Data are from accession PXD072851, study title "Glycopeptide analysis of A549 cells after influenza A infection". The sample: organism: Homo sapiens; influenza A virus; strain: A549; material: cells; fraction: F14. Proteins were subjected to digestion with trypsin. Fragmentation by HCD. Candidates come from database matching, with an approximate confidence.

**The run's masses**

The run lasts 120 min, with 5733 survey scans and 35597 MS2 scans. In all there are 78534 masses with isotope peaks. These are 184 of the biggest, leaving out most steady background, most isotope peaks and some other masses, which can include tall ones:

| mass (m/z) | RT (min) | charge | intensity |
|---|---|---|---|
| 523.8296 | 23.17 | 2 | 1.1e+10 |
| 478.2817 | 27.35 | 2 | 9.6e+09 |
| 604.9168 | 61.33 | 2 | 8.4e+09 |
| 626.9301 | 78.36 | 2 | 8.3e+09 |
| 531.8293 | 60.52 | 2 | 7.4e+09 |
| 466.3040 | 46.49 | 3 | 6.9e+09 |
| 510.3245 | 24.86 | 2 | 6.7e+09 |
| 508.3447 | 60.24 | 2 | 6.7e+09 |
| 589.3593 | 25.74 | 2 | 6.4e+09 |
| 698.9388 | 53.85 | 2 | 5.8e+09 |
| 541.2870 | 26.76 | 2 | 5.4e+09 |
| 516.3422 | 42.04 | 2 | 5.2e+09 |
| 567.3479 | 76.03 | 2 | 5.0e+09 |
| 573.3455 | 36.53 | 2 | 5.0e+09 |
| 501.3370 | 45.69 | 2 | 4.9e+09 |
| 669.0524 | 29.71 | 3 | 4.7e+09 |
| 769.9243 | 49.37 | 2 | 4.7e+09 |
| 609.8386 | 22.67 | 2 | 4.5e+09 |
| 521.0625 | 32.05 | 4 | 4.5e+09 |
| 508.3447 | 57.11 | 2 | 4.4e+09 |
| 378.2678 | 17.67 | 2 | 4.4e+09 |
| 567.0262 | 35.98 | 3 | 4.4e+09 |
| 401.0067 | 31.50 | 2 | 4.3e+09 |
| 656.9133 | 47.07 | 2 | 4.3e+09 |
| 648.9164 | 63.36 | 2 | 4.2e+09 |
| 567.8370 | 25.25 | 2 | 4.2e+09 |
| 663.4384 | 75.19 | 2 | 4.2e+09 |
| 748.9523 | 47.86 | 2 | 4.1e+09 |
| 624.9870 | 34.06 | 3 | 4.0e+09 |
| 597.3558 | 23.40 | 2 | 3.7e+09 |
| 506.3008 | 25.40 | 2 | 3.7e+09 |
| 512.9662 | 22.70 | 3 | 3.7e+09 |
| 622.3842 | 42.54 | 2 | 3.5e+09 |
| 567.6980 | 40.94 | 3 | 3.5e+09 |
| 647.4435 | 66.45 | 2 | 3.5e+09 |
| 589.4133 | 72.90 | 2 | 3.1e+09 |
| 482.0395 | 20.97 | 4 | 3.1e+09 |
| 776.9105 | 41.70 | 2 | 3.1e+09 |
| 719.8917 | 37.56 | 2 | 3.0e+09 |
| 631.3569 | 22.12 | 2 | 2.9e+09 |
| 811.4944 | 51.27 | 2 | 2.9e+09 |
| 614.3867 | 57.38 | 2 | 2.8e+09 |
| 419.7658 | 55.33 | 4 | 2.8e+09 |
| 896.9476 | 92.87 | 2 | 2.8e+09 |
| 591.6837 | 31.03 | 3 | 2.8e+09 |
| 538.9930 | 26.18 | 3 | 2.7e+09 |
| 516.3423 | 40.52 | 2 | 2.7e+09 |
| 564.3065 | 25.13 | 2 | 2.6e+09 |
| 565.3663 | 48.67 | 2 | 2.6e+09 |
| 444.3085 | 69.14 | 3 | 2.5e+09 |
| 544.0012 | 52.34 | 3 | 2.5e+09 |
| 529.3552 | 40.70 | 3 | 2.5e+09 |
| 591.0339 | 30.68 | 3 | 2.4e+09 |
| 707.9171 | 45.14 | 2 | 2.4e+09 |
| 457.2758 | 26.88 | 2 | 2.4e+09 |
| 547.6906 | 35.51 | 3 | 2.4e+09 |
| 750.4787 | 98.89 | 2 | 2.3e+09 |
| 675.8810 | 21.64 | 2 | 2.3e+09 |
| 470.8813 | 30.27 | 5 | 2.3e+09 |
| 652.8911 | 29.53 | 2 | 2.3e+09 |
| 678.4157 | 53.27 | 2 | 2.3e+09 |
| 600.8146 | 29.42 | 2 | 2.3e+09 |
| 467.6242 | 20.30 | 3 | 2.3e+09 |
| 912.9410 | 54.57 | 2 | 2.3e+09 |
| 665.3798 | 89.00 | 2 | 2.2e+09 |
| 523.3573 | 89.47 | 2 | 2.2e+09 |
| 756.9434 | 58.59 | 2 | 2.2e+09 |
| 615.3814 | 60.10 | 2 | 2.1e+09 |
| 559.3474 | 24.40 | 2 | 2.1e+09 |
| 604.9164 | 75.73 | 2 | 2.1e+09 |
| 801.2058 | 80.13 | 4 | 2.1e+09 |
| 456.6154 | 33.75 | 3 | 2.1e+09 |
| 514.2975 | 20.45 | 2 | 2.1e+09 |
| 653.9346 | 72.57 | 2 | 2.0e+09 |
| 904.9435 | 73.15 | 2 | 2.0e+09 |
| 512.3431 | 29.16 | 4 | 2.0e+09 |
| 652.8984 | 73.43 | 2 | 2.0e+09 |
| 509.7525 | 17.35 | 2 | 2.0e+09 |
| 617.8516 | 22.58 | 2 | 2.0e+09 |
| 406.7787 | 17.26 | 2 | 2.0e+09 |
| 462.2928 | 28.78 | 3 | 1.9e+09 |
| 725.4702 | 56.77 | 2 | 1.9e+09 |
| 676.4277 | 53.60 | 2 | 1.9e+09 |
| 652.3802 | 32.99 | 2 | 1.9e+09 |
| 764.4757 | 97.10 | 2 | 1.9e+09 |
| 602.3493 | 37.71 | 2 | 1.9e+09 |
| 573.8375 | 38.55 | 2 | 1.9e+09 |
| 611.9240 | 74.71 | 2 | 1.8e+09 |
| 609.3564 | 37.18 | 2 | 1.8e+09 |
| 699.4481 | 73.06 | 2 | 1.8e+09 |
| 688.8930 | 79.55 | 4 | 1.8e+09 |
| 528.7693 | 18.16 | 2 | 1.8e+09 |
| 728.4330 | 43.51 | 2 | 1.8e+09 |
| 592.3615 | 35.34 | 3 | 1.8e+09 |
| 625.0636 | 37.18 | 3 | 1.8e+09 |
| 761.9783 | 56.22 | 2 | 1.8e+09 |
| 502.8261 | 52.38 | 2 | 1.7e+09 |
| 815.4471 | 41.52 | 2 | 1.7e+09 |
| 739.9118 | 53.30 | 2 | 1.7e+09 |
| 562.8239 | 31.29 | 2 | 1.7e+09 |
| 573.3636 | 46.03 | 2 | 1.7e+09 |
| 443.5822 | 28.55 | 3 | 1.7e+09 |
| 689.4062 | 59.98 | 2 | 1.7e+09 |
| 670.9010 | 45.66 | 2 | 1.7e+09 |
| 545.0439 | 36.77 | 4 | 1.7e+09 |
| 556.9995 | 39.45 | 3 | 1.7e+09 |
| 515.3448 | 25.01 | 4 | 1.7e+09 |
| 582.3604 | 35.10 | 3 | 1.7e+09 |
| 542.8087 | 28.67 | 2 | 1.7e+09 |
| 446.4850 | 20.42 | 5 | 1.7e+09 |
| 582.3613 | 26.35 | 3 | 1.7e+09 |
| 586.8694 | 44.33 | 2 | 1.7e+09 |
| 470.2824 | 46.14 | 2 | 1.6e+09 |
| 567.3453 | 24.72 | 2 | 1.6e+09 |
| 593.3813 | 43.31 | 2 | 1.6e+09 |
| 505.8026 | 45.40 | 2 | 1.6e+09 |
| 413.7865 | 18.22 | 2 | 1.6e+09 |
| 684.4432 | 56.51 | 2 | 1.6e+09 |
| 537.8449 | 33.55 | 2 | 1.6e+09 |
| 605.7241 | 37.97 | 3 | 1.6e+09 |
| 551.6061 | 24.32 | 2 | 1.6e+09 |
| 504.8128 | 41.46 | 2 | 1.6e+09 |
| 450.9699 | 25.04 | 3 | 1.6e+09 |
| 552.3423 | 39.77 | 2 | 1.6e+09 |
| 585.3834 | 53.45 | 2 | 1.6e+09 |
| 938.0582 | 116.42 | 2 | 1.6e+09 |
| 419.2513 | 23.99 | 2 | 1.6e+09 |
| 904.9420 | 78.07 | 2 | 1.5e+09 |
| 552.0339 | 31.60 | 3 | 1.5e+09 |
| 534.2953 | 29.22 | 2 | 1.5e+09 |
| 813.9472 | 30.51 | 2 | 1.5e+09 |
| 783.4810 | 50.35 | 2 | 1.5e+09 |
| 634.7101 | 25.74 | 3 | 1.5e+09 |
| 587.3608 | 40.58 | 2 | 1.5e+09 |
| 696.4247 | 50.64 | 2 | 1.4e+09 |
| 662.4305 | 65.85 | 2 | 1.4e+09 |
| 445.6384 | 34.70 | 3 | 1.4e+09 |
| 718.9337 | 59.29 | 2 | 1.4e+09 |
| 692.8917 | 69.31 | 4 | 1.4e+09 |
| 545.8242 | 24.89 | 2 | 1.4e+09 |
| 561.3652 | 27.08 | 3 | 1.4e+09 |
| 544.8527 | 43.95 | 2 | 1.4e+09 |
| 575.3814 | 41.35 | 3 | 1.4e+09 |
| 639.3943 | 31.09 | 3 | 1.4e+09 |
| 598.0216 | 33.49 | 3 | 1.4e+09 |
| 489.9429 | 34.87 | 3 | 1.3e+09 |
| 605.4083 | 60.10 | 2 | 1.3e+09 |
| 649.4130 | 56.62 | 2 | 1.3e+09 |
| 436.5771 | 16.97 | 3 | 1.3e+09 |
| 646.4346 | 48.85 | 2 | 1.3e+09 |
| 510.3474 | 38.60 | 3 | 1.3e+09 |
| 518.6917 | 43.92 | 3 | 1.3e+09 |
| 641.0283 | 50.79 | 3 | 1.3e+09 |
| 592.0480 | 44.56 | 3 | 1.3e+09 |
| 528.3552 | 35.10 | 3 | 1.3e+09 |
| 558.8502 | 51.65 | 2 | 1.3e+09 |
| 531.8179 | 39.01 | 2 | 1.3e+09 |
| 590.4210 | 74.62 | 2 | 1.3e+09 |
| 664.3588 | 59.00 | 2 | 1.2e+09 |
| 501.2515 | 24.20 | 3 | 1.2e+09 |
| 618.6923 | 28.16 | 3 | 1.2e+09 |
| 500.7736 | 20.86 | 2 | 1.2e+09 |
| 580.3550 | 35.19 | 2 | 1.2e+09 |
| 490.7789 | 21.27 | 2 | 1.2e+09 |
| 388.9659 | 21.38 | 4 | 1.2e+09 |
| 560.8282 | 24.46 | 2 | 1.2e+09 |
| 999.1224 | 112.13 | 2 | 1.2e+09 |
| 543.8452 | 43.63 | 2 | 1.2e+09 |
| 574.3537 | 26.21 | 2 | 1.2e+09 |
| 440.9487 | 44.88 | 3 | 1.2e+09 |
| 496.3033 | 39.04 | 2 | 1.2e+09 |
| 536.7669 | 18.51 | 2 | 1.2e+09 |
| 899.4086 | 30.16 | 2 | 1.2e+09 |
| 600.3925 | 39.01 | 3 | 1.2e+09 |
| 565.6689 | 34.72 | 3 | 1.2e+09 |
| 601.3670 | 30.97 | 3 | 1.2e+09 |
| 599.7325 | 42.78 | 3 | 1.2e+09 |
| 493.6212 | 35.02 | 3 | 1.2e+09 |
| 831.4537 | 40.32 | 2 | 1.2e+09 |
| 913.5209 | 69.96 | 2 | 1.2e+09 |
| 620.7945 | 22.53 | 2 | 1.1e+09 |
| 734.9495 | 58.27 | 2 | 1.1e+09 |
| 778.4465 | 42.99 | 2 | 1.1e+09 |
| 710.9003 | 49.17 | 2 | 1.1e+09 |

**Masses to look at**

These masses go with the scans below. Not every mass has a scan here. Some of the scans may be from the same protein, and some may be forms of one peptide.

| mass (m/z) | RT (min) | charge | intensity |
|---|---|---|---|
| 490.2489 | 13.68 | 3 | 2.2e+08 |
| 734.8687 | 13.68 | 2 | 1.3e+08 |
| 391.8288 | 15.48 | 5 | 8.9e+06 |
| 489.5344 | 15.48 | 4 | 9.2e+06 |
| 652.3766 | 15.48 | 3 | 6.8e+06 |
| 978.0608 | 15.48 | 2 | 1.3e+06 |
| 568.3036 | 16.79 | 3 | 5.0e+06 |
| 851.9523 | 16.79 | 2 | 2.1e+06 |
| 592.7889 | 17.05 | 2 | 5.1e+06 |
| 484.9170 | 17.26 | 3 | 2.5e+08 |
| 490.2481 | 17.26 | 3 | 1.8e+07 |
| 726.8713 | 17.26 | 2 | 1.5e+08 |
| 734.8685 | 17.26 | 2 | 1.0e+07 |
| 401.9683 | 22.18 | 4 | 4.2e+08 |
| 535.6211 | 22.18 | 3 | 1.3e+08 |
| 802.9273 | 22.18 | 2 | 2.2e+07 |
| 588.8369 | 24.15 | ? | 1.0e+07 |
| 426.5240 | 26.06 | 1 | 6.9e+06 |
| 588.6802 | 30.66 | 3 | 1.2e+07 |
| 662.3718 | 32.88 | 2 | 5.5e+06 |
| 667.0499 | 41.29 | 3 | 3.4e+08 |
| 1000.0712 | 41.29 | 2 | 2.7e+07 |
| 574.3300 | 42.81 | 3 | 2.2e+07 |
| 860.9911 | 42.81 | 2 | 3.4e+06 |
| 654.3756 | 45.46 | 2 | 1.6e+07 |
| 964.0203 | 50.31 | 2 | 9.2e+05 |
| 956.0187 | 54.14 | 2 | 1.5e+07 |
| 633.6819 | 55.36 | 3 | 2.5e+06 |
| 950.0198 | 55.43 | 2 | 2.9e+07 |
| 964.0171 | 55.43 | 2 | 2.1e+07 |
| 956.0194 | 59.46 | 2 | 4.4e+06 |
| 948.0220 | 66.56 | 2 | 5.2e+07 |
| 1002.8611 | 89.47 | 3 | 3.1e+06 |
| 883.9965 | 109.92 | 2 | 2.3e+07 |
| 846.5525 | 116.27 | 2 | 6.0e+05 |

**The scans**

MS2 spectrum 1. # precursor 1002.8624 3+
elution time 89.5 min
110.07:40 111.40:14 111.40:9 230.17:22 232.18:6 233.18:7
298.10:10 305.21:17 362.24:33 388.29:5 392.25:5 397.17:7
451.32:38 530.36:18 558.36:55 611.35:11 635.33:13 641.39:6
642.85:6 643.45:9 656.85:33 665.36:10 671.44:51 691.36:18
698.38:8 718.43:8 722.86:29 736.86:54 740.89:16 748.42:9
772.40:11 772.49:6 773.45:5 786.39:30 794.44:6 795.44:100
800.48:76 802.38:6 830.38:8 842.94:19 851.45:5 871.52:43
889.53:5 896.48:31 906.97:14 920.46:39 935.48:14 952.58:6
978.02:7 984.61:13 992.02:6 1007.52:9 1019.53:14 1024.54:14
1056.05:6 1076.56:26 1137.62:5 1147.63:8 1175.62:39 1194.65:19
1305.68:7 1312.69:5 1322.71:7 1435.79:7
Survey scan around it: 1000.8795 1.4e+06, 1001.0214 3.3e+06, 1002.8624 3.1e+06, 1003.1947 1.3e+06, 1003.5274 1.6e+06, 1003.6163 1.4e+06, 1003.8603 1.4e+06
Call: (+304.21)-SNELGDVGVHC(+57.02)VLQGLQTPSC(+57.02)K(+304.21) - 0.99
Protein: Ribonuclease inhibitor (RNH1, P13489)
Assignments: imm. H = 110.07; int(HC(+57.02)) = 298.10; tag ion = 305.21; b1 = 392.25; int(VHC(+57.02)) = 397.17; y1 = 451.32; y2 = 611.35; b3 = 635.33; b10++ = 656.85; y3 = 698.38; b11++ = 736.86; b4 = 748.42; b12++ = 786.39; y4 = 795.44; b13++ = 842.94; y5 = 896.48; b14++ = 906.97; b6 = 920.46; b15++ = 935.48; b16++ = 992.02; y6-NH3 = 1007.52; b7 = 1019.53; y6 = 1024.54; b17++ = 1056.05; b8 = 1076.56; y7 = 1137.62; a9 = 1147.63; b9 = 1175.62; y8 = 1194.65; y9-NH3 = 1305.68; b10 = 1312.69; y9 = 1322.71; y10 = 1435.79

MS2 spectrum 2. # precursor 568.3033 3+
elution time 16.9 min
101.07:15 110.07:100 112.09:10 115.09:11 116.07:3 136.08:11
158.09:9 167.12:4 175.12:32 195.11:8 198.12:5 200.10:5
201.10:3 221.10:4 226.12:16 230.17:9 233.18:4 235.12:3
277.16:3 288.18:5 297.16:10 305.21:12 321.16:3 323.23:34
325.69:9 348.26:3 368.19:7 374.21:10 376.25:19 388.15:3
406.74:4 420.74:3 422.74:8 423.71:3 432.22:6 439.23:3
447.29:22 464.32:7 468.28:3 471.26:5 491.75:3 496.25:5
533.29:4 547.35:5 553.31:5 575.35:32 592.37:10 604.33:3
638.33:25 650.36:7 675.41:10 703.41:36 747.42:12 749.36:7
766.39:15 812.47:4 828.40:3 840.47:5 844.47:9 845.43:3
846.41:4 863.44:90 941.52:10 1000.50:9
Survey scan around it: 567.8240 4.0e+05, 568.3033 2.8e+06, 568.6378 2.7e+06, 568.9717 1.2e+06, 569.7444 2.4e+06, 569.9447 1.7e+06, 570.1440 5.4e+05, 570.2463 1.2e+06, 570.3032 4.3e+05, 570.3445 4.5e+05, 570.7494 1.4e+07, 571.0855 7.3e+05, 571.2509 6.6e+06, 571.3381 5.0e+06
Call: (+304.21)-AAQQHPQAAASYR - 0.99
Protein: RNA-binding protein 14 (RBM14, Q96PK6)
Assignments: imm. Q = 101.07; imm. H = 110.07; imm. R-NH3 = 112.09; imm. Y = 136.08; y1-NH3 = 158.09; y1 = 175.12; int(PQ-CO) = 198.12; int(AQ) = 200.10; int(PQ) = 226.12; int(HP) = 235.12; int(PQA) = 297.16; tag ion = 305.21; y2-NH3 = 321.16; a1 = 348.26; int(PQAA) = 368.19; b1 = 376.25; b5++ = 420.74; y8-NH3++ = 423.71; y8++ = 432.22; int(PQAAA) = 439.23; b2 = 447.29; y9-H2O++ = 491.75; y4 = 496.25; b7++ = 533.29; a3 = 547.35; b3 = 575.35; b9++ = 604.33; y6 = 638.33; a4 = 675.41; b4 = 703.41; y7-NH3 = 749.36; y7 = 766.39; a5 = 812.47; b5 = 840.47; y8-H2O = 845.43; y8-NH3 = 846.41; y8 = 863.44; y9 = 1000.50

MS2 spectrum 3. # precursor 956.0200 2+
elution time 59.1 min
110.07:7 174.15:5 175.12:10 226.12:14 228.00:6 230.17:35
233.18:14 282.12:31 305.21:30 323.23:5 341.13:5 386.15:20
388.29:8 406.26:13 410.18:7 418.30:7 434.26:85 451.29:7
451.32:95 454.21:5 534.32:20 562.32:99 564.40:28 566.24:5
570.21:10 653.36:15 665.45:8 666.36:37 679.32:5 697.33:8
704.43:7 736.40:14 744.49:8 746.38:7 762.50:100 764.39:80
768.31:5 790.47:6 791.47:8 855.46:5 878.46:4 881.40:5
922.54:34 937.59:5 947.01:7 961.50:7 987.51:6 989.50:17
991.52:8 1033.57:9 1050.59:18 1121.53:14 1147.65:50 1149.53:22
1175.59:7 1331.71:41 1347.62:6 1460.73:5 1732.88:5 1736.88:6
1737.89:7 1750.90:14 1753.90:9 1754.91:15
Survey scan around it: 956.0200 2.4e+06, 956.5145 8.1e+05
Call: (+304.21)-EQW(+15.99)PQC(+57.02)PTIK(+304.21) - 0.90
Protein: Cathepsin B (CTSB, P07858)
Assignments: int(PQ) = 226.12; tag ion = 305.21; int(PQC(+57.02)) = 386.15; a1 = 406.26; b1 = 434.26; y1 = 451.32; a2 = 534.32; b2 = 562.32; y2 = 564.40; y3 = 665.45; y8-H2O++ = 666.36; int(PQC(+57.02)PTI) = 697.33; a3 = 736.40; y4-H2O = 744.49; b3-H2O = 746.38; y4 = 762.50; b3 = 764.39; y5 = 922.54; prec-H2O++ = 947.01; a5 = 961.50; b5 = 989.50; y6-NH3 = 1033.57; y6 = 1050.59; a6 = 1121.53; y7 = 1147.65; b6 = 1149.53; y8-H2O = 1331.71; b9 = 1460.73

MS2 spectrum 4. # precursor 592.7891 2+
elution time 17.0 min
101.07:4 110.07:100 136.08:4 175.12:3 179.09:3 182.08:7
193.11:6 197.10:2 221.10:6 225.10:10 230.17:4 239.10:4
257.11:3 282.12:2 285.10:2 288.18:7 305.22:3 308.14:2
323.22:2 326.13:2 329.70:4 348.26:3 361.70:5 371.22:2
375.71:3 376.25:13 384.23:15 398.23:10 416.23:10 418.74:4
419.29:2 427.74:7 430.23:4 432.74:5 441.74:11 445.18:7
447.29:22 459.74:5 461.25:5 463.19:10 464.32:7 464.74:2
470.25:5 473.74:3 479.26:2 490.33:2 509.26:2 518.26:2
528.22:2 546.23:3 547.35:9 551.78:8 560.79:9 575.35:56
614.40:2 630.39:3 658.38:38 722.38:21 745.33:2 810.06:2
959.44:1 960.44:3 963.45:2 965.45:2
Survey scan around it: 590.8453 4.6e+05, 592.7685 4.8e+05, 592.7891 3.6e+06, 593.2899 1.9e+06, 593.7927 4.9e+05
Call: (+304.21)-AAQM(+15.99)HSGY - 0.99
Protein: RNA-binding protein 14 (RBM14, Q96PK6)
Assignments: imm. Q = 101.07; imm. H = 110.07; imm. Y = 136.08; y1 = 182.08; int(HS-CO) = 197.10; int(HS) = 225.10; y2 = 239.10; int(M(+15.99)H-CO) = 257.11; int(HSG) = 282.12; int(M(+15.99)H) = 285.10; tag ion = 305.22; y3 = 326.13; a1 = 348.26; b1 = 376.25; a2 = 419.29; b5++ = 430.23; y4-H2O = 445.18; b2 = 447.29; y4 = 463.19; b6-H2O++ = 464.74; b6++ = 473.74; y5-CH4SO = 546.23; a3 = 547.35; prec-CH4SO++ = 560.79; b3 = 575.35; b4-CH4SO = 658.38; b4 = 722.38; y7-CH4SO = 745.33

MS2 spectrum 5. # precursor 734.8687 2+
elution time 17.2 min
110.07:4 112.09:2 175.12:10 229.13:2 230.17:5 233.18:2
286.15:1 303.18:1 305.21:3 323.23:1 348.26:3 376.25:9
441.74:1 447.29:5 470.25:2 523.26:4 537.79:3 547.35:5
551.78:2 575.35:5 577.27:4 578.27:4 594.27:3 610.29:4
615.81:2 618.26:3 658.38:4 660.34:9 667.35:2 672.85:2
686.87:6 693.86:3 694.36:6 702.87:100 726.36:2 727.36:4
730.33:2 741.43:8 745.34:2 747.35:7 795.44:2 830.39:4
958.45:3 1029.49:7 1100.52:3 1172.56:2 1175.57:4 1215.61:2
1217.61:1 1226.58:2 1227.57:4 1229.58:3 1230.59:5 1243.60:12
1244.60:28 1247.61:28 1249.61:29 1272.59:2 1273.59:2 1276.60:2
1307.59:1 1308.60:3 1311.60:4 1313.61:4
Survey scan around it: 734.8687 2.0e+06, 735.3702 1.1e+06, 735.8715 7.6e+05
Relative to scan 4, the neutral mass is about 284.16 Da heavier. The peaks in common include that scan's b1, b2 and b3. Shifted by that mass: that scan's y2 to 523.26 (y4 here), y3 to 610.29 (y5 here), y4 to 747.35 (y6 here).
Call: (+304.21)-AAQM(+15.99)HSGYQR - 0.99
Protein: RNA-binding protein 14 (RBM14, Q96PK6)
Assignments: imm. H = 110.07; imm. R-NH3 = 112.09; y1 = 175.12; y2-NH3 = 286.15; y2 = 303.18; tag ion = 305.21; a1 = 348.26; b1 = 376.25; b2 = 447.29; y4 = 523.26; a3 = 547.35; b3 = 575.35; y5 = 610.29; b4-CH4SO = 658.38; prec-CH4SO++ = 702.87; prec-NH3++ = 726.36; y6-NH3 = 730.33; y6 = 747.35; b5-CH4SO = 795.44; y7-CH4SO = 830.39; y8-CH4SO = 958.45; y9-CH4SO = 1029.49; b9-H2O = 1276.60

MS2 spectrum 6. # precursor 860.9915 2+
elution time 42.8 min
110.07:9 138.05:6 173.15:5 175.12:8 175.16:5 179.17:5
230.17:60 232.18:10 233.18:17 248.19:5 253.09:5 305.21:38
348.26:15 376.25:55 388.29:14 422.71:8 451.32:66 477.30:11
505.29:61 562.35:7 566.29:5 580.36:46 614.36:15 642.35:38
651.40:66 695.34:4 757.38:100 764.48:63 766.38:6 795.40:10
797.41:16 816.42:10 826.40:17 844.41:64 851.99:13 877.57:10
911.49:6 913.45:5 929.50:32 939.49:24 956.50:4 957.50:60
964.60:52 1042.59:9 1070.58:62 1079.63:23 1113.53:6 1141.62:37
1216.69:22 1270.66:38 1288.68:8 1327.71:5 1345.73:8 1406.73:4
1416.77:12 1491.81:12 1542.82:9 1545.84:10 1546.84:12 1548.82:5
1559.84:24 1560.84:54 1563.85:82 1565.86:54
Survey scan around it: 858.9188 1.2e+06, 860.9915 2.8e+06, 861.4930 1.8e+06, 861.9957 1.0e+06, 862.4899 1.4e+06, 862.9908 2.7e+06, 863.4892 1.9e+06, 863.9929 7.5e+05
Call: (+304.21)-AEHDSILAEK(+304.21) - 0.99
Protein: Threonine--tRNA ligase 1, cytoplasmic (TARS1, P26639)
Assignments: imm. H = 110.07; int(HD) = 253.09; tag ion = 305.21; a1 = 348.26; b1 = 376.25; b5++ = 422.71; y1 = 451.32; a2 = 477.30; b2 = 505.29; y2-H2O = 562.35; y2 = 580.36; a3 = 614.36; b3 = 642.35; y3 = 651.40; b4 = 757.38; y4 = 764.48; a5 = 816.42; b5-H2O = 826.40; b5 = 844.41; prec-H2O++ = 851.99; y5 = 877.57; a6 = 929.50; b6-H2O = 939.49; b6 = 957.50; y6 = 964.60; a7 = 1042.59; b7 = 1070.58; y7 = 1079.63; b8 = 1141.62; y8 = 1216.69; b9 = 1270.66; y9-H2O = 1327.71; y9 = 1345.73

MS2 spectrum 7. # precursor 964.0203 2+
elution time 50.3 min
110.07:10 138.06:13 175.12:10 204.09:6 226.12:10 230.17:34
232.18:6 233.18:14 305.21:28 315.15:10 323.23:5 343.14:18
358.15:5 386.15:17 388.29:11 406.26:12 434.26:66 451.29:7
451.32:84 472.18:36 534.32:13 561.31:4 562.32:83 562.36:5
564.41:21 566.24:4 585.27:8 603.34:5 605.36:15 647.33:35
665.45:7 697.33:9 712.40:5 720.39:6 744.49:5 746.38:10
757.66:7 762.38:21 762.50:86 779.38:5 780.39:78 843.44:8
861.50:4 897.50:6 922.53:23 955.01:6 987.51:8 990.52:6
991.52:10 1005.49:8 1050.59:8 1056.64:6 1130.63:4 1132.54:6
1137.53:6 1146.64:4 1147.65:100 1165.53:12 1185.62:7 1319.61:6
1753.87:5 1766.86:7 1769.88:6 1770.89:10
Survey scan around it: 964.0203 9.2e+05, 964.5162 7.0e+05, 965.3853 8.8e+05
Compared with scan 3, the neutral mass is about 16.00 Da heavier. Recurring here: that scan's b2, y1, y2, y3, y4, y5, y6 and y7. Shifted by that mass: that scan's b3 to 780.39, b5 to 1005.49, b6 to 1165.53.
Call: (+304.21)-EQW(+31.99)PQC(+57.02)PTIK(+304.21) - 0.90
Protein: Cathepsin B (CTSB, P07858)
Assignments: int(PQ) = 226.12; tag ion = 305.21; int(PQC(+57.02)) = 386.15; a1 = 406.26; b1 = 434.26; y1 = 451.32; a2 = 534.32; b2 = 562.32; y2 = 564.41; y3 = 665.45; int(PQC(+57.02)PTI) = 697.33; y4-H2O = 744.49; b3-H2O = 762.38; y4 = 762.50; b3 = 780.39; y5 = 922.53; prec-H2O++ = 955.01; b5 = 1005.49; y6 = 1050.59; y7-NH3 = 1130.63; a6 = 1137.53; y7 = 1147.65; b6 = 1165.53

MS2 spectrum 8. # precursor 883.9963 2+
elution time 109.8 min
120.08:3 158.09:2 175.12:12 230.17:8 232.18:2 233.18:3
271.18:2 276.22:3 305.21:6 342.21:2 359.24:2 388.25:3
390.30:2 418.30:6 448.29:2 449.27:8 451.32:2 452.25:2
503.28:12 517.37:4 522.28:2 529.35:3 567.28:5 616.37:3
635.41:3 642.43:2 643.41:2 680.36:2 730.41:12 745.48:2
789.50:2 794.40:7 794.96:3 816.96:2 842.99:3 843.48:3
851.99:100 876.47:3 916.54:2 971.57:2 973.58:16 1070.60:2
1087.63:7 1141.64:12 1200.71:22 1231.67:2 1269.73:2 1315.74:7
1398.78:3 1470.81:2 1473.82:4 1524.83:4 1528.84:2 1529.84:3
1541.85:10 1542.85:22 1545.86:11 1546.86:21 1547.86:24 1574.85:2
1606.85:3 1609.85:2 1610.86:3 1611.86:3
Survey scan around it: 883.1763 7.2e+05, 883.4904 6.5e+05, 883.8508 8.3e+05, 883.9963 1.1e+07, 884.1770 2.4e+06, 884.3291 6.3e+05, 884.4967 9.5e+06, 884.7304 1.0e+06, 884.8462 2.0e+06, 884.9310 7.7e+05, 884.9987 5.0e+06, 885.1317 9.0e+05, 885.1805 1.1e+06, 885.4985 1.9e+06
Call: (+304.21)-M(+15.99)DLNPSFLGIALR - 0.99
Protein: Polyisoprenoid diphosphate/phosphate phosphohydrolase PLPP6 (PLPP6, Q8IY26)
Assignments: imm. F = 120.08; y1-NH3 = 158.09; y1 = 175.12; y2-NH3 = 271.18; tag ion = 305.21; y3-NH3 = 342.21; y3 = 359.24; b1 = 452.25; b2-CH4SO = 503.28; y5 = 529.35; b2 = 567.28; b3-CH4SO = 616.37; y6 = 642.43; b3 = 680.36; b4-CH4SO = 730.41; y7 = 789.50; b4 = 794.40; prec-CH4SO++ = 851.99; y9 = 973.58; y10-NH3 = 1070.60; y10 = 1087.63; y11 = 1200.71; b9-CH4SO = 1231.67; y12 = 1315.74; b12-H2O = 1574.85

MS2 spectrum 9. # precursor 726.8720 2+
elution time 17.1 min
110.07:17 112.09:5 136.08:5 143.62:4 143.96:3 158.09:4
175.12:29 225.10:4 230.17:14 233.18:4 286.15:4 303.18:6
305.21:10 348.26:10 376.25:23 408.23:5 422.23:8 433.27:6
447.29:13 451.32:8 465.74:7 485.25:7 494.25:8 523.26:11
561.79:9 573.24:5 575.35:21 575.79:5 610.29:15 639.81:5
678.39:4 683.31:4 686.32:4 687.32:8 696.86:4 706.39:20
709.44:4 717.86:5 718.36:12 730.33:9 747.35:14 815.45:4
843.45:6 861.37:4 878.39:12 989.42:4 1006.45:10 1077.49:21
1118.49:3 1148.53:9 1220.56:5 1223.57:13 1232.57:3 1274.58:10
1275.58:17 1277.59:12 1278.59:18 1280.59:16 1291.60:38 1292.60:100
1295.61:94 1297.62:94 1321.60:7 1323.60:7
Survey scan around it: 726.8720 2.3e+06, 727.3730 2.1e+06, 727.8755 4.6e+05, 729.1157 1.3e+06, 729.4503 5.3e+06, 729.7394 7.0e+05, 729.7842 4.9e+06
Compared with scan 5, this peptide measures about 15.99 Da lighter. Shared peaks include that scan's b1, b2, b3, y1, y2, y4, y5 and y6.
Call: (+304.21)-AAQMHSGYQR - 0.99
Protein: RNA-binding protein 14 (RBM14, Q96PK6)
Assignments: imm. H = 110.07; imm. R-NH3 = 112.09; imm. Y = 136.08; y1-NH3 = 158.09; y1 = 175.12; y2-NH3 = 286.15; y2 = 303.18; tag ion = 305.21; a1 = 348.26; b1 = 376.25; b5++ = 422.23; b2 = 447.29; b6++ = 465.74; b7-H2O++ = 485.25; b7++ = 494.25; y4 = 523.26; b3 = 575.35; b8++ = 575.79; y5 = 610.29; b9++ = 639.81; a4 = 678.39; b4 = 706.39; prec-H2O++ = 717.86; prec-NH3++ = 718.36; y6-NH3 = 730.33; y6 = 747.35; a5 = 815.45; b5 = 843.45; y7-NH3 = 861.37; y7 = 878.39; y8-NH3 = 989.42; y8 = 1006.45; y9 = 1077.49

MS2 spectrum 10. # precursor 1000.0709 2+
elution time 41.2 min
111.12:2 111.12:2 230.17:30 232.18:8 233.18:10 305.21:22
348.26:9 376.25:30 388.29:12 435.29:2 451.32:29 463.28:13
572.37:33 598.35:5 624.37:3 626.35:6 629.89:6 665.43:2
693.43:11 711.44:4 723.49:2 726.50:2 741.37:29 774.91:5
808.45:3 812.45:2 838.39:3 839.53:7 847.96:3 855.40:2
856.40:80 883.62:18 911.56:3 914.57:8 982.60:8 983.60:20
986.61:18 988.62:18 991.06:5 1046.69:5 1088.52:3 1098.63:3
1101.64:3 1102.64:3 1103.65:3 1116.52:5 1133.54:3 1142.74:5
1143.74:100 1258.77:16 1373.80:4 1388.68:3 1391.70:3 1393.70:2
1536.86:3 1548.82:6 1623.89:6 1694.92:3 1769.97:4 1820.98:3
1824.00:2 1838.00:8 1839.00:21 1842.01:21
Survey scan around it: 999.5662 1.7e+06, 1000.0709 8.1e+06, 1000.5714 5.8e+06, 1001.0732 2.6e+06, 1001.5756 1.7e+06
Call: (+304.21)-ASYDDPYK(+304.21)K(+304.21) - 0.99
Protein: RNA-binding protein 14 (RBM14, Q96PK6)
Assignments: tag ion = 305.21; a1 = 348.26; b1 = 376.25; a2 = 435.29; y1 = 451.32; b2 = 463.28; y4++ = 572.37; a3 = 598.35; b3 = 626.35; y5++ = 629.89; int(PYK(+304.21)) = 693.43; b4 = 741.37; b8++ = 774.91; int(DPYK(+304.21)) = 808.45; y8++ = 812.45; b5-H2O = 838.39; b5 = 856.40; y2 = 883.62; prec-H2O++ = 991.06; y3 = 1046.69; a7 = 1088.52; b7 = 1116.52; y4 = 1143.74; y5 = 1258.77; y6 = 1373.80; y7 = 1536.86; b8 = 1548.82; y8 = 1623.89

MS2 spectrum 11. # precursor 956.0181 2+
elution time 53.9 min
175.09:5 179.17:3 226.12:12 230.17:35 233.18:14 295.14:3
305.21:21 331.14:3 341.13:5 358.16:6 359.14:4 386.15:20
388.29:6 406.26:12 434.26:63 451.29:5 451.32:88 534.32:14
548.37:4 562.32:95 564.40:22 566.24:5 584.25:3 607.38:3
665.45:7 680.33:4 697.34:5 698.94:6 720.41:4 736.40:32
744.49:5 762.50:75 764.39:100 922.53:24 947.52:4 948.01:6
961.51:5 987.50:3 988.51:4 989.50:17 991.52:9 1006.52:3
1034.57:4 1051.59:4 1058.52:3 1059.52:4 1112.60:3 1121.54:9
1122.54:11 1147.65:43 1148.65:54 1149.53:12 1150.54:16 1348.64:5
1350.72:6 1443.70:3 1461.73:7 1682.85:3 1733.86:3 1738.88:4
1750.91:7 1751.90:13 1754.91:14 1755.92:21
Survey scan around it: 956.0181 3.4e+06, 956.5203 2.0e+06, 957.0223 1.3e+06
Same precursor as scan 3, but 5 min earlier. Shared peaks include that scan's b5, b6, y1, y2, y3, y4, y5 and y7.
Call: (+304.21)-EQW(+15.99)PQC(+57.02)PTIK(+304.21) - 0.90
Protein: Cathepsin B (CTSB, P07858)
Assignments: int(PQ) = 226.12; tag ion = 305.21; int(QW(+15.99)) = 331.14; int(C(+57.02)PT-H2O) = 341.13; int(C(+57.02)PT) = 359.14; int(PQC(+57.02)) = 386.15; a1 = 406.26; b1 = 434.26; y1 = 451.32; a2 = 534.32; b2 = 562.32; y2 = 564.40; int(PQC(+57.02)PT) = 584.25; y3 = 665.45; int(PQC(+57.02)PTI) = 697.34; a3 = 736.40; y4-H2O = 744.49; y4 = 762.50; b3 = 764.39; y5 = 922.53; a5 = 961.51; b5 = 989.50; a6 = 1121.54; a6 13C = 1122.54; y7 = 1147.65; y7 13C = 1148.65; b6 = 1149.53; b6 13C = 1150.54; b9-NH3 = 1443.70

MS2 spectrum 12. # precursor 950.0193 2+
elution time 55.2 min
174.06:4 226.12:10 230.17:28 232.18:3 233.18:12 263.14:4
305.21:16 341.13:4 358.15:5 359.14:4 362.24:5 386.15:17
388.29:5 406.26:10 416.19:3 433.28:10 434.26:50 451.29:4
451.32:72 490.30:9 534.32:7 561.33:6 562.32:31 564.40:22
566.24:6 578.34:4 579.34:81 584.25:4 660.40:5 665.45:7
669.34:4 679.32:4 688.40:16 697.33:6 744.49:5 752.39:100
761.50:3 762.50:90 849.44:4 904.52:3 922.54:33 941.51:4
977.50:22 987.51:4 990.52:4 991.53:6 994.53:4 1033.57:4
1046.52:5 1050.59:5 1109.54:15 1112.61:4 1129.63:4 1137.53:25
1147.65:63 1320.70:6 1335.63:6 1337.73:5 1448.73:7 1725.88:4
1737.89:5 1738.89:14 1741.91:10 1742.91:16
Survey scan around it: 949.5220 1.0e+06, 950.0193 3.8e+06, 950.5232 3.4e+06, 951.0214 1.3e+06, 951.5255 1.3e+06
Compared with scan 11, the neutral mass is about 12.00 Da lighter. The peaks in common include scan 11's b1, b2, y1, y2, y3, y4, y5 and y7. Shifted by that mass: that scan's b3 to 752.39, b5 to 977.50, b6 to 1137.53.
Call: (+304.21)-EQW(+3.99)PQC(+57.02)PTIK(+304.21) - 0.90
Protein: Cathepsin B (CTSB, P07858)
Assignments: int(PQ) = 226.12; tag ion = 305.21; int(C(+57.02)PT-H2O) = 341.13; int(C(+57.02)PT) = 359.14; int(PQC(+57.02)) = 386.15; a1 = 406.26; int(QW(+3.99)P) = 416.19; b1 = 434.26; y1 = 451.32; a2 = 534.32; b2 = 562.32; y2 = 564.40; int(PQC(+57.02)PT) = 584.25; y3 = 665.45; int(PQC(+57.02)PTI) = 697.33; y4-H2O = 744.49; b3 = 752.39; y4 = 762.50; b4 = 849.44; y5-H2O = 904.52; y5 = 922.54; prec-NH3++ = 941.51; b5 = 977.50; y6-NH3 = 1033.57; y6 = 1050.59; a6 = 1109.54; y7-H2O = 1129.63; b6 = 1137.53; y7 = 1147.65; y8-NH3 = 1320.70; b8 = 1335.63; y8 = 1337.73; b9 = 1448.73

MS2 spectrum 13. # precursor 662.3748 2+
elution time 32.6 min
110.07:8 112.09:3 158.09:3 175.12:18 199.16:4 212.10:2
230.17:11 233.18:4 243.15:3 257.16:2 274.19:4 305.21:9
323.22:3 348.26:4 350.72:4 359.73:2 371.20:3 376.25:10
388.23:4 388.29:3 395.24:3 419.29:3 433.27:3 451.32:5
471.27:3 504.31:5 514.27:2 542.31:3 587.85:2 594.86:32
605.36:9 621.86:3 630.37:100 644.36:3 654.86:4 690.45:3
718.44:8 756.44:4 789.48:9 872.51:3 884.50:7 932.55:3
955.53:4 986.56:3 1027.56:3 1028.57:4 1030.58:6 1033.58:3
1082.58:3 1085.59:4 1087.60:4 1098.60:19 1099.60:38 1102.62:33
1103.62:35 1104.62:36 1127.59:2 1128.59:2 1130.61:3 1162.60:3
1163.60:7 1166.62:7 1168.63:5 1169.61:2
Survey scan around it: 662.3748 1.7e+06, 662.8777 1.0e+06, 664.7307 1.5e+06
Call: (+304.21)-AQTLAM(+15.99)NVR - 0.90
Protein: MHC class I polypeptide-related sequence A (MICA, Q29983)
Assignments: imm. R-NH3 = 112.09; y1-NH3 = 158.09; y1 = 175.12; y2-NH3 = 257.16; y2 = 274.19; tag ion = 305.21; a1 = 348.26; y3-NH3 = 371.20; b1 = 376.25; y3 = 388.23; y4-CH4SO = 471.27; b2 = 504.31; y5-CH4SO = 542.31; b3 = 605.36; prec-CH4SO++ = 630.37; a4 = 690.45; b4 = 718.44; y7-CH4SO = 756.44; b5 = 789.48; b6-CH4SO = 872.51; y8-CH4SO = 884.50; b7-CH4SO = 986.56

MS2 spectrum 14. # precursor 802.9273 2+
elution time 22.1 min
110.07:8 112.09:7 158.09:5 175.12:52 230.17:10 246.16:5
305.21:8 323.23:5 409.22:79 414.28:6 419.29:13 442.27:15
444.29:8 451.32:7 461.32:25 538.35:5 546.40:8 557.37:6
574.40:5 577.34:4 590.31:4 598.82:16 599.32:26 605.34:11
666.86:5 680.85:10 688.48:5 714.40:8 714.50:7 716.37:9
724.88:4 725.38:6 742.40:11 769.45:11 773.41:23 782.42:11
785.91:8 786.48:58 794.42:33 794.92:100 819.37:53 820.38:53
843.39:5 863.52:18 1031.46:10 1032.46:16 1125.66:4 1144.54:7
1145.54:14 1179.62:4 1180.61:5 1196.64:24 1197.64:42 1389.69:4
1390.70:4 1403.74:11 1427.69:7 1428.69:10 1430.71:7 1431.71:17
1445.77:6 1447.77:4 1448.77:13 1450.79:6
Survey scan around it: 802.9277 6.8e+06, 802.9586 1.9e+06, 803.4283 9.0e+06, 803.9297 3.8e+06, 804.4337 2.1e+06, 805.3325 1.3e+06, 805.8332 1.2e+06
Call: (+304.21)-RLPDAHSDYAR - 0.99
Protein: RNA-binding protein 14 (RBM14, Q96PK6)
Assignments: imm. H = 110.07; imm. R-NH3 = 112.09; y1-NH3 = 158.09; y1 = 175.12; y2 = 246.16; tag ion = 305.21; y3 = 409.22; b1 = 461.32; a2 = 546.40; b2-NH3 = 557.37; b2 = 574.40; b8-NH3++ = 590.31; b8++ = 598.82; b4-NH3 = 769.45; b4 = 786.48; prec-NH3++ = 794.42; y7 = 819.37; y7 13C = 820.38; y9 = 1031.46; y10 = 1144.54; b8-NH3 = 1179.62; b8-NH3 13C = 1180.61; b8 = 1196.64

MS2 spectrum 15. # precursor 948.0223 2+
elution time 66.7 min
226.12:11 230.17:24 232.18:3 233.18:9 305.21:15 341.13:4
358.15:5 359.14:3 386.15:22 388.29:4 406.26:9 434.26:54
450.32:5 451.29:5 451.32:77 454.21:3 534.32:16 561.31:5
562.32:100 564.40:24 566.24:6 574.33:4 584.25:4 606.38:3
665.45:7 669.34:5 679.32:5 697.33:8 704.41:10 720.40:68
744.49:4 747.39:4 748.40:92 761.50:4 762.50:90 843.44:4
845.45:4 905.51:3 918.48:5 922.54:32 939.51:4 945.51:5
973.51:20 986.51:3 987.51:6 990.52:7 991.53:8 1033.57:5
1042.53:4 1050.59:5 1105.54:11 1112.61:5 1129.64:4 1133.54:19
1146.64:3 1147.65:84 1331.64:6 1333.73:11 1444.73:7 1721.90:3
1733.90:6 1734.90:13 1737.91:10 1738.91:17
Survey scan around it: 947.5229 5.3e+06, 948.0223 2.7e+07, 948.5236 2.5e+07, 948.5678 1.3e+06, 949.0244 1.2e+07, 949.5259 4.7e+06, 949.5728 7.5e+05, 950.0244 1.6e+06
Compared with scan 12, the neutral mass is about 3.99 Da lighter. Recurring here: scan 12's b2, y1, y2, y3, y4, y5, y6 and y7. Shifted by that mass: that scan's b3 to 748.40, b4 to 845.45, b5 to 973.51, b6 to 1133.54, b8 to 1331.64.
Call: (+304.21)-EQWPQC(+57.02)PTIK(+304.21) - 0.99
Protein: Cathepsin B (CTSB, P07858)
Assignments: int(PQ) = 226.12; tag ion = 305.21; int(C(+57.02)PT-H2O) = 341.13; int(C(+57.02)PT) = 359.14; int(PQC(+57.02)) = 386.15; a1 = 406.26; b1 = 434.26; y1 = 451.32; a2 = 534.32; b2 = 562.32; y2 = 564.40; y7++ = 574.33; int(PQC(+57.02)PT) = 584.25; y3 = 665.45; int(PQC(+57.02)PTI) = 697.33; a3 = 720.40; y4-H2O = 744.49; b3 = 748.40; y4 = 762.50; b4 = 845.45; y5-NH3 = 905.51; y5 = 922.54; prec-NH3++ = 939.51; a5 = 945.51; b5 = 973.51; y6-NH3 = 1033.57; y6 = 1050.59; a6 = 1105.54; y7-H2O = 1129.64; b6 = 1133.54; y7 = 1147.65; b8 = 1331.64; y8 = 1333.73; b9 = 1444.73

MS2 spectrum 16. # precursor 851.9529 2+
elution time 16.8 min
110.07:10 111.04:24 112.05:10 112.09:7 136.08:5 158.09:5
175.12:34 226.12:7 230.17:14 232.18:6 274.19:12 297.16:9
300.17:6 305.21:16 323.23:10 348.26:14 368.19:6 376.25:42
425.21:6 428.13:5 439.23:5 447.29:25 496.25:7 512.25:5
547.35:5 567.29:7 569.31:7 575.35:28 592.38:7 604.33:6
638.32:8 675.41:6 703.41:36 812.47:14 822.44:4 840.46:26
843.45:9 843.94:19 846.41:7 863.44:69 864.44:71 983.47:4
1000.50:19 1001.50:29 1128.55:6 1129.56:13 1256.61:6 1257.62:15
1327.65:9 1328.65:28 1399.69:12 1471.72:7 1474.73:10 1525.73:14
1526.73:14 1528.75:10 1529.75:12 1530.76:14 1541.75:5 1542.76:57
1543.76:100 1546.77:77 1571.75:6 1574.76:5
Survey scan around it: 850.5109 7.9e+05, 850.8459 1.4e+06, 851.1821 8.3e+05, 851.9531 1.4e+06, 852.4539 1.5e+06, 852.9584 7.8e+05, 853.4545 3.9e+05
Same neutral mass as scan 2, at another charge and at about the same time. Shared peaks include scan 2's b4, b5, b9++, y1, y4, y6, y8 and y9.
Call: (+304.21)-AAQQHPQAAASYR - 0.99
Protein: RNA-binding protein 14 (RBM14, Q96PK6)
Assignments: imm. H = 110.07; imm. R-NH3 = 112.09; imm. Y = 136.08; y1-NH3 = 158.09; y1 = 175.12; int(PQA) = 297.16; tag ion = 305.21; a1 = 348.26; int(PQAA) = 368.19; b1 = 376.25; y3 = 425.21; int(PQAAA) = 439.23; b2 = 447.29; y4 = 496.25; a3 = 547.35; y5 = 567.29; b3 = 575.35; b9++ = 604.33; y6 = 638.32; a4 = 675.41; b4 = 703.41; a5 = 812.47; b5 = 840.46; y8-NH3 = 846.41; y8 = 863.44; y8 13C = 864.44; y9-NH3 = 983.47; y9 = 1000.50; y10 = 1128.55; y11 = 1256.61; y12 = 1327.65

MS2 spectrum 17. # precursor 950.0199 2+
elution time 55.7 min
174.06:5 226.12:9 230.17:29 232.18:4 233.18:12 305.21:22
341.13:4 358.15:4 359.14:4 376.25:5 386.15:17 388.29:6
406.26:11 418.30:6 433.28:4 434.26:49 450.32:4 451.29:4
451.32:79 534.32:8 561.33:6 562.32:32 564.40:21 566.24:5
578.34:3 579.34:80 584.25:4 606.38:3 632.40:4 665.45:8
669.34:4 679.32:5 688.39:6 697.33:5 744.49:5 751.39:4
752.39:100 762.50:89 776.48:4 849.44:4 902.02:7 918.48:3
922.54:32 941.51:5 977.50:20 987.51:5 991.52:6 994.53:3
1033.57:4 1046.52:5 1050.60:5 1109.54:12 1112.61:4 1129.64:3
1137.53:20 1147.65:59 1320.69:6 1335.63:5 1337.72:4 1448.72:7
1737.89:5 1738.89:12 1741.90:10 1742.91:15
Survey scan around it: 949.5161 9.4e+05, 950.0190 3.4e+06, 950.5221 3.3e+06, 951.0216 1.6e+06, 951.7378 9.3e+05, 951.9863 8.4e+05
Same precursor as scan 12. Shared peaks include that scan's y1, y2, y3, y4, y5, y6, y7 and y8.
Call: (+304.21)-EQW(+3.99)PQC(+57.02)PTIK(+304.21) - 0.90
Protein: Cathepsin B (CTSB, P07858)
Assignments: int(PQ) = 226.12; tag ion = 305.21; int(C(+57.02)PT-H2O) = 341.13; int(C(+57.02)PT) = 359.14; int(PQC(+57.02)) = 386.15; a1 = 406.26; b1 = 434.26; y1 = 451.32; a2 = 534.32; b2 = 562.32; y2 = 564.40; int(PQC(+57.02)PT) = 584.25; y3 = 665.45; int(PQC(+57.02)PTI) = 697.33; y4-H2O = 744.49; b3 = 752.39; y4 = 762.50; b4 = 849.44; y5 = 922.54; prec-NH3++ = 941.51; b5 = 977.50; y6-NH3 = 1033.57; y6 = 1050.60; a6 = 1109.54; y7-H2O = 1129.64; b6 = 1137.53; y7 = 1147.65; y8-NH3 = 1320.69; b8 = 1335.63; y8 = 1337.72; b9 = 1448.72

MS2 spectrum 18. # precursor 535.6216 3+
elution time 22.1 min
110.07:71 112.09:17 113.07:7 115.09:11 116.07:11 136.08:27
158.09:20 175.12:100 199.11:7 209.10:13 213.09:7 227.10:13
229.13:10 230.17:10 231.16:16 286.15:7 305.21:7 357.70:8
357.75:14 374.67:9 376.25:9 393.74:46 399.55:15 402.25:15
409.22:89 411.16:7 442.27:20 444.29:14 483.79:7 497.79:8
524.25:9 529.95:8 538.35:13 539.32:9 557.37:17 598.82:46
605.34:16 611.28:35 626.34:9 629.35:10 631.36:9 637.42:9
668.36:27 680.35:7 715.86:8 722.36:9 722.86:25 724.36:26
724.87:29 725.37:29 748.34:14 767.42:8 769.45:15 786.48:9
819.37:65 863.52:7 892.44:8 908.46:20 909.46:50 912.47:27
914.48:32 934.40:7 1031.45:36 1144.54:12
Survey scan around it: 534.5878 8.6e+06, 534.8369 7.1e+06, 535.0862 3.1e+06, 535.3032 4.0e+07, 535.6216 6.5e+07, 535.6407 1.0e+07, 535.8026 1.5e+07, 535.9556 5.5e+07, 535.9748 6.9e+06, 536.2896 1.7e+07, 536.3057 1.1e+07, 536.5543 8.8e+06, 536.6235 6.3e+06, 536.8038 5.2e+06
The same neutral mass as scan 14, at another charge and at about the same time. Recurring here: scan 14's b4, b8++, y1, y3, y7, y9 and y10.
Call: (+304.21)-RLPDAHSDYAR - 0.99
Protein: RNA-binding protein 14 (RBM14, Q96PK6)
Assignments: imm. H = 110.07; imm. R-NH3 = 112.09; imm. Y = 136.08; y1-NH3 = 158.09; y1 = 175.12; int(AH) = 209.10; int(PD) = 213.09; y2-NH3 = 229.13; b1++ = 231.16; tag ion = 305.21; y6++ = 374.67; b4++ = 393.74; y3 = 409.22; int(DAHS) = 411.16; b6++ = 497.79; y4 = 524.25; prec-NH3+++ = 529.95; b2-NH3 = 557.37; b8++ = 598.82; y5 = 611.28; b9++ = 680.35; y6 = 748.34; b4-NH3 = 769.45; b4 = 786.48; y7 = 819.37; y8 = 934.40; y9 = 1031.45; y10 = 1144.54

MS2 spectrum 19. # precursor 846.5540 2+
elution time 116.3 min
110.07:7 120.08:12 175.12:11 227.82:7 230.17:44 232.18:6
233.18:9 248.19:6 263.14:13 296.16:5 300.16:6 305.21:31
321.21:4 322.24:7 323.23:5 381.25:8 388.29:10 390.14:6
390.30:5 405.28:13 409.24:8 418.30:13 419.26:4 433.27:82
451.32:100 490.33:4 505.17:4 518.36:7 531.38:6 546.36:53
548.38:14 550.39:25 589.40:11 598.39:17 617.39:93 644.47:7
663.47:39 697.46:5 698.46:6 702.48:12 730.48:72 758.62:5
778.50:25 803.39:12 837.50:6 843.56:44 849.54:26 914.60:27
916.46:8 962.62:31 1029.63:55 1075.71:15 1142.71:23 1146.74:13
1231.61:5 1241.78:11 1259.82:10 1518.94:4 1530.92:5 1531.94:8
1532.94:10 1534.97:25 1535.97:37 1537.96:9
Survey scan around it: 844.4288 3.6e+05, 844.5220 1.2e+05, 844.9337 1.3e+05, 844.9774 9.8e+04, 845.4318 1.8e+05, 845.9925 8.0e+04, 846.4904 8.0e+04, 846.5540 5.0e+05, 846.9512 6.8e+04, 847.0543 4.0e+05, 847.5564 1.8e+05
Call: (+304.21)-QLAILADLVK(+304.21) - 0.99
Protein: Ectonucleoside triphosphate diphosphohydrolase 7 (ENTPD7, Q9NQZ7)
Assignments: int(LAD) = 300.16; tag ion = 305.21; a1 = 405.28; b1 = 433.27; y1 = 451.32; a2 = 518.36; b2 = 546.36; y2 = 550.39; a3 = 589.40; b3 = 617.39; y3 = 663.47; a4 = 702.48; b4 = 730.48; y4 = 778.50; b5 = 843.56; y5 = 849.54; b6 = 914.60; y6 = 962.62; b7 = 1029.63; y7 = 1075.71; b8 = 1142.71; y8 = 1146.74; b9 = 1241.78; y9 = 1259.82

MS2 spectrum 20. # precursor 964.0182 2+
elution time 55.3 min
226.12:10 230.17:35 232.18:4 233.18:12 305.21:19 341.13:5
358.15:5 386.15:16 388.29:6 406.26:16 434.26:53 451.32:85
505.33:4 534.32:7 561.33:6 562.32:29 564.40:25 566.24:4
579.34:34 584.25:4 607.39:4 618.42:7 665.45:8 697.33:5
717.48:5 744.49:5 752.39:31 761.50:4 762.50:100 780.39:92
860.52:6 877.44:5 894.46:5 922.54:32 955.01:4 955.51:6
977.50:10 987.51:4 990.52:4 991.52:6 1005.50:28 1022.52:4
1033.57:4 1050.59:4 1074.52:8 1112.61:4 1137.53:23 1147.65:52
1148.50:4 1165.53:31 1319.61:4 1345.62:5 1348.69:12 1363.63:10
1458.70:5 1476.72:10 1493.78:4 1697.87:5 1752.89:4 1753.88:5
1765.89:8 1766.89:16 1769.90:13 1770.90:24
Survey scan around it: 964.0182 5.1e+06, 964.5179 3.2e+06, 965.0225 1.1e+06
Same precursor as scan 7, but 5 min later. Recurring here: scan 7's b6, y1, y2, y3, y4, y5, y6 and y7.
Call: (+304.21)-EQW(+31.99)PQC(+57.02)PTIK(+304.21) - 0.90
Protein: Cathepsin B (CTSB, P07858)
Assignments: int(PQ) = 226.12; tag ion = 305.21; int(PQC(+57.02)) = 386.15; a1 = 406.26; b1 = 434.26; y1 = 451.32; a2 = 534.32; b2 = 562.32; y2 = 564.40; int(PQC(+57.02)PT) = 584.25; y3 = 665.45; int(PQC(+57.02)PTI) = 697.33; y4-H2O = 744.49; a3 = 752.39; y4 = 762.50; b3 = 780.39; b4 = 877.44; y5 = 922.54; prec-H2O++ = 955.01; prec-NH3++ = 955.51; a5 = 977.50; b5 = 1005.50; y6-NH3 = 1033.57; y6 = 1050.59; a6 = 1137.53; y7 = 1147.65; b6-NH3 = 1148.50; b6 = 1165.53; b8-H2O = 1345.62; y8-NH3 = 1348.69; b8 = 1363.63; b9-H2O = 1458.70; b9 = 1476.72; y9 = 1493.78

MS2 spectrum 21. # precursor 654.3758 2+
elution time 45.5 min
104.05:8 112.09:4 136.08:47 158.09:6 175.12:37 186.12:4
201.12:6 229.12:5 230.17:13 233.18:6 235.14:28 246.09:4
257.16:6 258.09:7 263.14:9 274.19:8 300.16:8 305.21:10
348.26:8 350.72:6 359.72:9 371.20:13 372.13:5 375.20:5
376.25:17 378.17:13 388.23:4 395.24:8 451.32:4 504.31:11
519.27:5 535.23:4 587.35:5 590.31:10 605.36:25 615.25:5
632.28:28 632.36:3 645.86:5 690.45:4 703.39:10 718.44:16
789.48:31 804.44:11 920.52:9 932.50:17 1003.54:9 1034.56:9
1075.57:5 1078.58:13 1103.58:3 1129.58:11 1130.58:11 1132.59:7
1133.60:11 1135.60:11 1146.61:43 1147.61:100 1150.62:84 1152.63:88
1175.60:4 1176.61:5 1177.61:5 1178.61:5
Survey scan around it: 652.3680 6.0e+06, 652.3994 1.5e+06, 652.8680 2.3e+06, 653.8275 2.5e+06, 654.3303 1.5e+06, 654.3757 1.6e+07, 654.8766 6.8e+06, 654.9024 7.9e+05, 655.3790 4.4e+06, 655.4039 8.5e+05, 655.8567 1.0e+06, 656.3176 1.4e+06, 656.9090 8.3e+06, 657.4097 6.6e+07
Against scan 13, this peptide measures about 16.00 Da lighter. The peaks in common include scan 13's b1, b2, b3, b4, b5, y1, y2 and y3.
Call: (+304.21)-AQTLAMNVR - 0.99
Protein: MHC class I polypeptide-related sequence A (MICA, Q29983)
Assignments: imm. M = 104.05; imm. R-NH3 = 112.09; y1-NH3 = 158.09; y1 = 175.12; y2-NH3 = 257.16; y2 = 274.19; tag ion = 305.21; a1 = 348.26; y3-NH3 = 371.20; b1 = 376.25; y3 = 388.23; b2 = 504.31; y4 = 519.27; b3-H2O = 587.35; y5 = 590.31; b3 = 605.36; prec-NH3++ = 645.86; a4 = 690.45; y6 = 703.39; b4 = 718.44; b5 = 789.48; y7 = 804.44; b6 = 920.52; y8 = 932.50; b7 = 1034.56

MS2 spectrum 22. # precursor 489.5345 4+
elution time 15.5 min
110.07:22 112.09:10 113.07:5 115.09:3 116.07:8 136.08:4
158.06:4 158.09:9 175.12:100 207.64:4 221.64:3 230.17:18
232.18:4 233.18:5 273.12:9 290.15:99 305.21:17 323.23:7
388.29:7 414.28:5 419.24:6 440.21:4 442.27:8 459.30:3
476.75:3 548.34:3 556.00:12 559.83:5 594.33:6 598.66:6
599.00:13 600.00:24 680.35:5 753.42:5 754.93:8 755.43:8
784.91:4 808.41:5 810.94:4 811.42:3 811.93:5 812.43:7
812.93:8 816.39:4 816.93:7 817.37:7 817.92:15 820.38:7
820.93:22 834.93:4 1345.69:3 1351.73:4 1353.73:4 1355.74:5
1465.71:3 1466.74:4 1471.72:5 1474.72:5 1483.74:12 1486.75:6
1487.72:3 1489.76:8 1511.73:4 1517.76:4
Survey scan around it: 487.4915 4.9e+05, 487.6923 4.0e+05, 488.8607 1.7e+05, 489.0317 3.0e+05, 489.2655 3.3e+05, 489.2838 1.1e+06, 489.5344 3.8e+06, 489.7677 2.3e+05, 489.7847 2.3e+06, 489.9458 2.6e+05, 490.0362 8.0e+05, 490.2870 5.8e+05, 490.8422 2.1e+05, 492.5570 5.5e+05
Call: (+304.21)-HK(+304.21)EDK(+304.21)DDR - 0.98
Protein: Pre-mRNA-splicing factor 38B (PRPF38B, Q5VTL8)
Assignments: imm. H = 110.07; imm. R-NH3 = 112.09; y1-NH3 = 158.09; y1 = 175.12; b1++ = 221.64; y2-NH3 = 273.12; y2 = 290.15; tag ion = 305.21; a1 = 414.28; y4++ = 419.24; b1 = 442.27; y5++ = 476.75; int(DK(+304.21)) = 548.34; b6+++ = 556.00; b4++ = 559.83

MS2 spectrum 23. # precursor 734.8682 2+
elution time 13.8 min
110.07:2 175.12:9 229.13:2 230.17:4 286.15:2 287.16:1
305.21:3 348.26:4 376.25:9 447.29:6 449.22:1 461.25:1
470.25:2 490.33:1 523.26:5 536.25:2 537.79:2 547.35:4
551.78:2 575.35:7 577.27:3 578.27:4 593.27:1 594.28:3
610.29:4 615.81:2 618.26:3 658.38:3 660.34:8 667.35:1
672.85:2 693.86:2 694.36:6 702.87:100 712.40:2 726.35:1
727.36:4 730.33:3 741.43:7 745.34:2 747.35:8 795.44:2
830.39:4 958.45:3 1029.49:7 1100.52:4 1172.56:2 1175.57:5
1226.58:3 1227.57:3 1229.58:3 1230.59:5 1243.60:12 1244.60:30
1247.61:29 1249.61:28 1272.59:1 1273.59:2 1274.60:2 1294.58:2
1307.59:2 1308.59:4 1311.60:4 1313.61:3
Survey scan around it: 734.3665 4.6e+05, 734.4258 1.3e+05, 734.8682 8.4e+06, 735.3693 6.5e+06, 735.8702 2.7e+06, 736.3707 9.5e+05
Same precursor as scan 5, but 3 min earlier. Recurring here: scan 5's b1, b2, b3, y1, y4, y5 and y6.
Call: (+304.21)-AAQM(+15.99)HSGYQR - 0.99
Protein: RNA-binding protein 14 (RBM14, Q96PK6)
Assignments: imm. H = 110.07; y1 = 175.12; y2-NH3 = 286.15; tag ion = 305.21; a1 = 348.26; b1 = 376.25; b2 = 447.29; y3-NH3 = 449.22; y4 = 523.26; a3 = 547.35; b3 = 575.35; y5-NH3 = 593.27; y5 = 610.29; b4-CH4SO = 658.38; prec-CH4SO++ = 702.87; prec-NH3++ = 726.35; y6-NH3 = 730.33; y6 = 747.35; b5-CH4SO = 795.44; y7-CH4SO = 830.39; y8-CH4SO = 958.45; y9-CH4SO = 1029.49

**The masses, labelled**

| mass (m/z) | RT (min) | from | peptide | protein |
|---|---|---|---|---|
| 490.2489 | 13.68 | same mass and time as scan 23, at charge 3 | (+304.21)-AAQM(+15.99)HSGYQR | RBM14 |
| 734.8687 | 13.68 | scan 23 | (+304.21)-AAQM(+15.99)HSGYQR | RBM14 |
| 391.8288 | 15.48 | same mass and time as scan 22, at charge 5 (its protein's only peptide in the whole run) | (+304.21)-HK(+304.21)EDK(+304.21)DDR | PRPF38B (rests on one peptide) |
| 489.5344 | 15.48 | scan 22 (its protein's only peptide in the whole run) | (+304.21)-HK(+304.21)EDK(+304.21)DDR | PRPF38B (rests on one peptide) |
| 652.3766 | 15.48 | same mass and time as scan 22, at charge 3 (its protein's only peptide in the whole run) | (+304.21)-HK(+304.21)EDK(+304.21)DDR | PRPF38B (rests on one peptide) |
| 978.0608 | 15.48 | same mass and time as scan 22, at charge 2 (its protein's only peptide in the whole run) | (+304.21)-HK(+304.21)EDK(+304.21)DDR | PRPF38B (rests on one peptide) |
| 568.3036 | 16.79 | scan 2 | (+304.21)-AAQQHPQAAASYR | RBM14 |
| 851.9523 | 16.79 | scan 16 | (+304.21)-AAQQHPQAAASYR | RBM14 |
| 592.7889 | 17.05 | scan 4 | (+304.21)-AAQM(+15.99)HSGY | RBM14 |
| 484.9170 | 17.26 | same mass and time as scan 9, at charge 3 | (+304.21)-AAQMHSGYQR | RBM14 |
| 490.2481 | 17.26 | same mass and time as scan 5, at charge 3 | (+304.21)-AAQM(+15.99)HSGYQR | RBM14 |
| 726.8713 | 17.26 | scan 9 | (+304.21)-AAQMHSGYQR | RBM14 |
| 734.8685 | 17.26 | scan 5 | (+304.21)-AAQM(+15.99)HSGYQR | RBM14 |
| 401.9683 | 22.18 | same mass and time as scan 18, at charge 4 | (+304.21)-RLPDAHSDYAR | RBM14 |
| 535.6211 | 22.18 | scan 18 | (+304.21)-RLPDAHSDYAR | RBM14 |
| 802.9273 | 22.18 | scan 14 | (+304.21)-RLPDAHSDYAR | RBM14 |
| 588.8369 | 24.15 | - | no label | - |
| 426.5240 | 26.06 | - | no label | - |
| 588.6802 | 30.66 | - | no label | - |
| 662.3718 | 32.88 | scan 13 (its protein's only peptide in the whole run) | (+304.21)-AQTLAM(+15.99)NVR | MICA (rests on one peptide) |
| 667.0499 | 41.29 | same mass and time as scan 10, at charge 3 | (+304.21)-ASYDDPYK(+304.21)K(+304.21) | RBM14 |
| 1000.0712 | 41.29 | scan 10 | (+304.21)-ASYDDPYK(+304.21)K(+304.21) | RBM14 |
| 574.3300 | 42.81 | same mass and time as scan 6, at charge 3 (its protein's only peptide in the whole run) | (+304.21)-AEHDSILAEK(+304.21) | TARS1 (rests on one peptide) |
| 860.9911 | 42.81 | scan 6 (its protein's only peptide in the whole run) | (+304.21)-AEHDSILAEK(+304.21) | TARS1 (rests on one peptide) |
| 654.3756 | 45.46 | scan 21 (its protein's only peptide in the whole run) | (+304.21)-AQTLAMNVR | MICA (rests on one peptide) |
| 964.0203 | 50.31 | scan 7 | (+304.21)-EQW(+31.99)PQC(+57.02)PTIK(+304.21) | CTSB |
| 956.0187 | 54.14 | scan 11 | (+304.21)-EQW(+15.99)PQC(+57.02)PTIK(+304.21) | CTSB |
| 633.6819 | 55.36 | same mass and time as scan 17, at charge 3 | (+304.21)-EQW(+3.99)PQC(+57.02)PTIK(+304.21) | CTSB |
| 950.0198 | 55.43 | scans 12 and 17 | (+304.21)-EQW(+3.99)PQC(+57.02)PTIK(+304.21) | CTSB |
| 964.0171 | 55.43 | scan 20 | (+304.21)-EQW(+31.99)PQC(+57.02)PTIK(+304.21) | CTSB |
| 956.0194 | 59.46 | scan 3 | (+304.21)-EQW(+15.99)PQC(+57.02)PTIK(+304.21) | CTSB |
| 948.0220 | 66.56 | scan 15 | (+304.21)-EQWPQC(+57.02)PTIK(+304.21) | CTSB |
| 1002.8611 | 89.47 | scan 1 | (+304.21)-SNELGDVGVHC(+57.02)VLQGLQTPSC(+57.02)K(+304.21) | RNH1 |
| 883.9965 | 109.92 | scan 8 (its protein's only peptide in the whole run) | (+304.21)-M(+15.99)DLNPSFLGIALR | PLPP6 (rests on one peptide) |
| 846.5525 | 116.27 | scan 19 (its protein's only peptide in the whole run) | (+304.21)-QLAILADLVK(+304.21) | ENTPD7 (rests on one peptide) |

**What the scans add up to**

- Scans 2, 4, 5, 9, 10, 14, 16, 18 and 23: 5 peptides of RNA-binding protein 14 (RBM14, Q96PK6). These scans cover residues 529-541, 586-594, 637-647 and 658-667 of its 669 residues.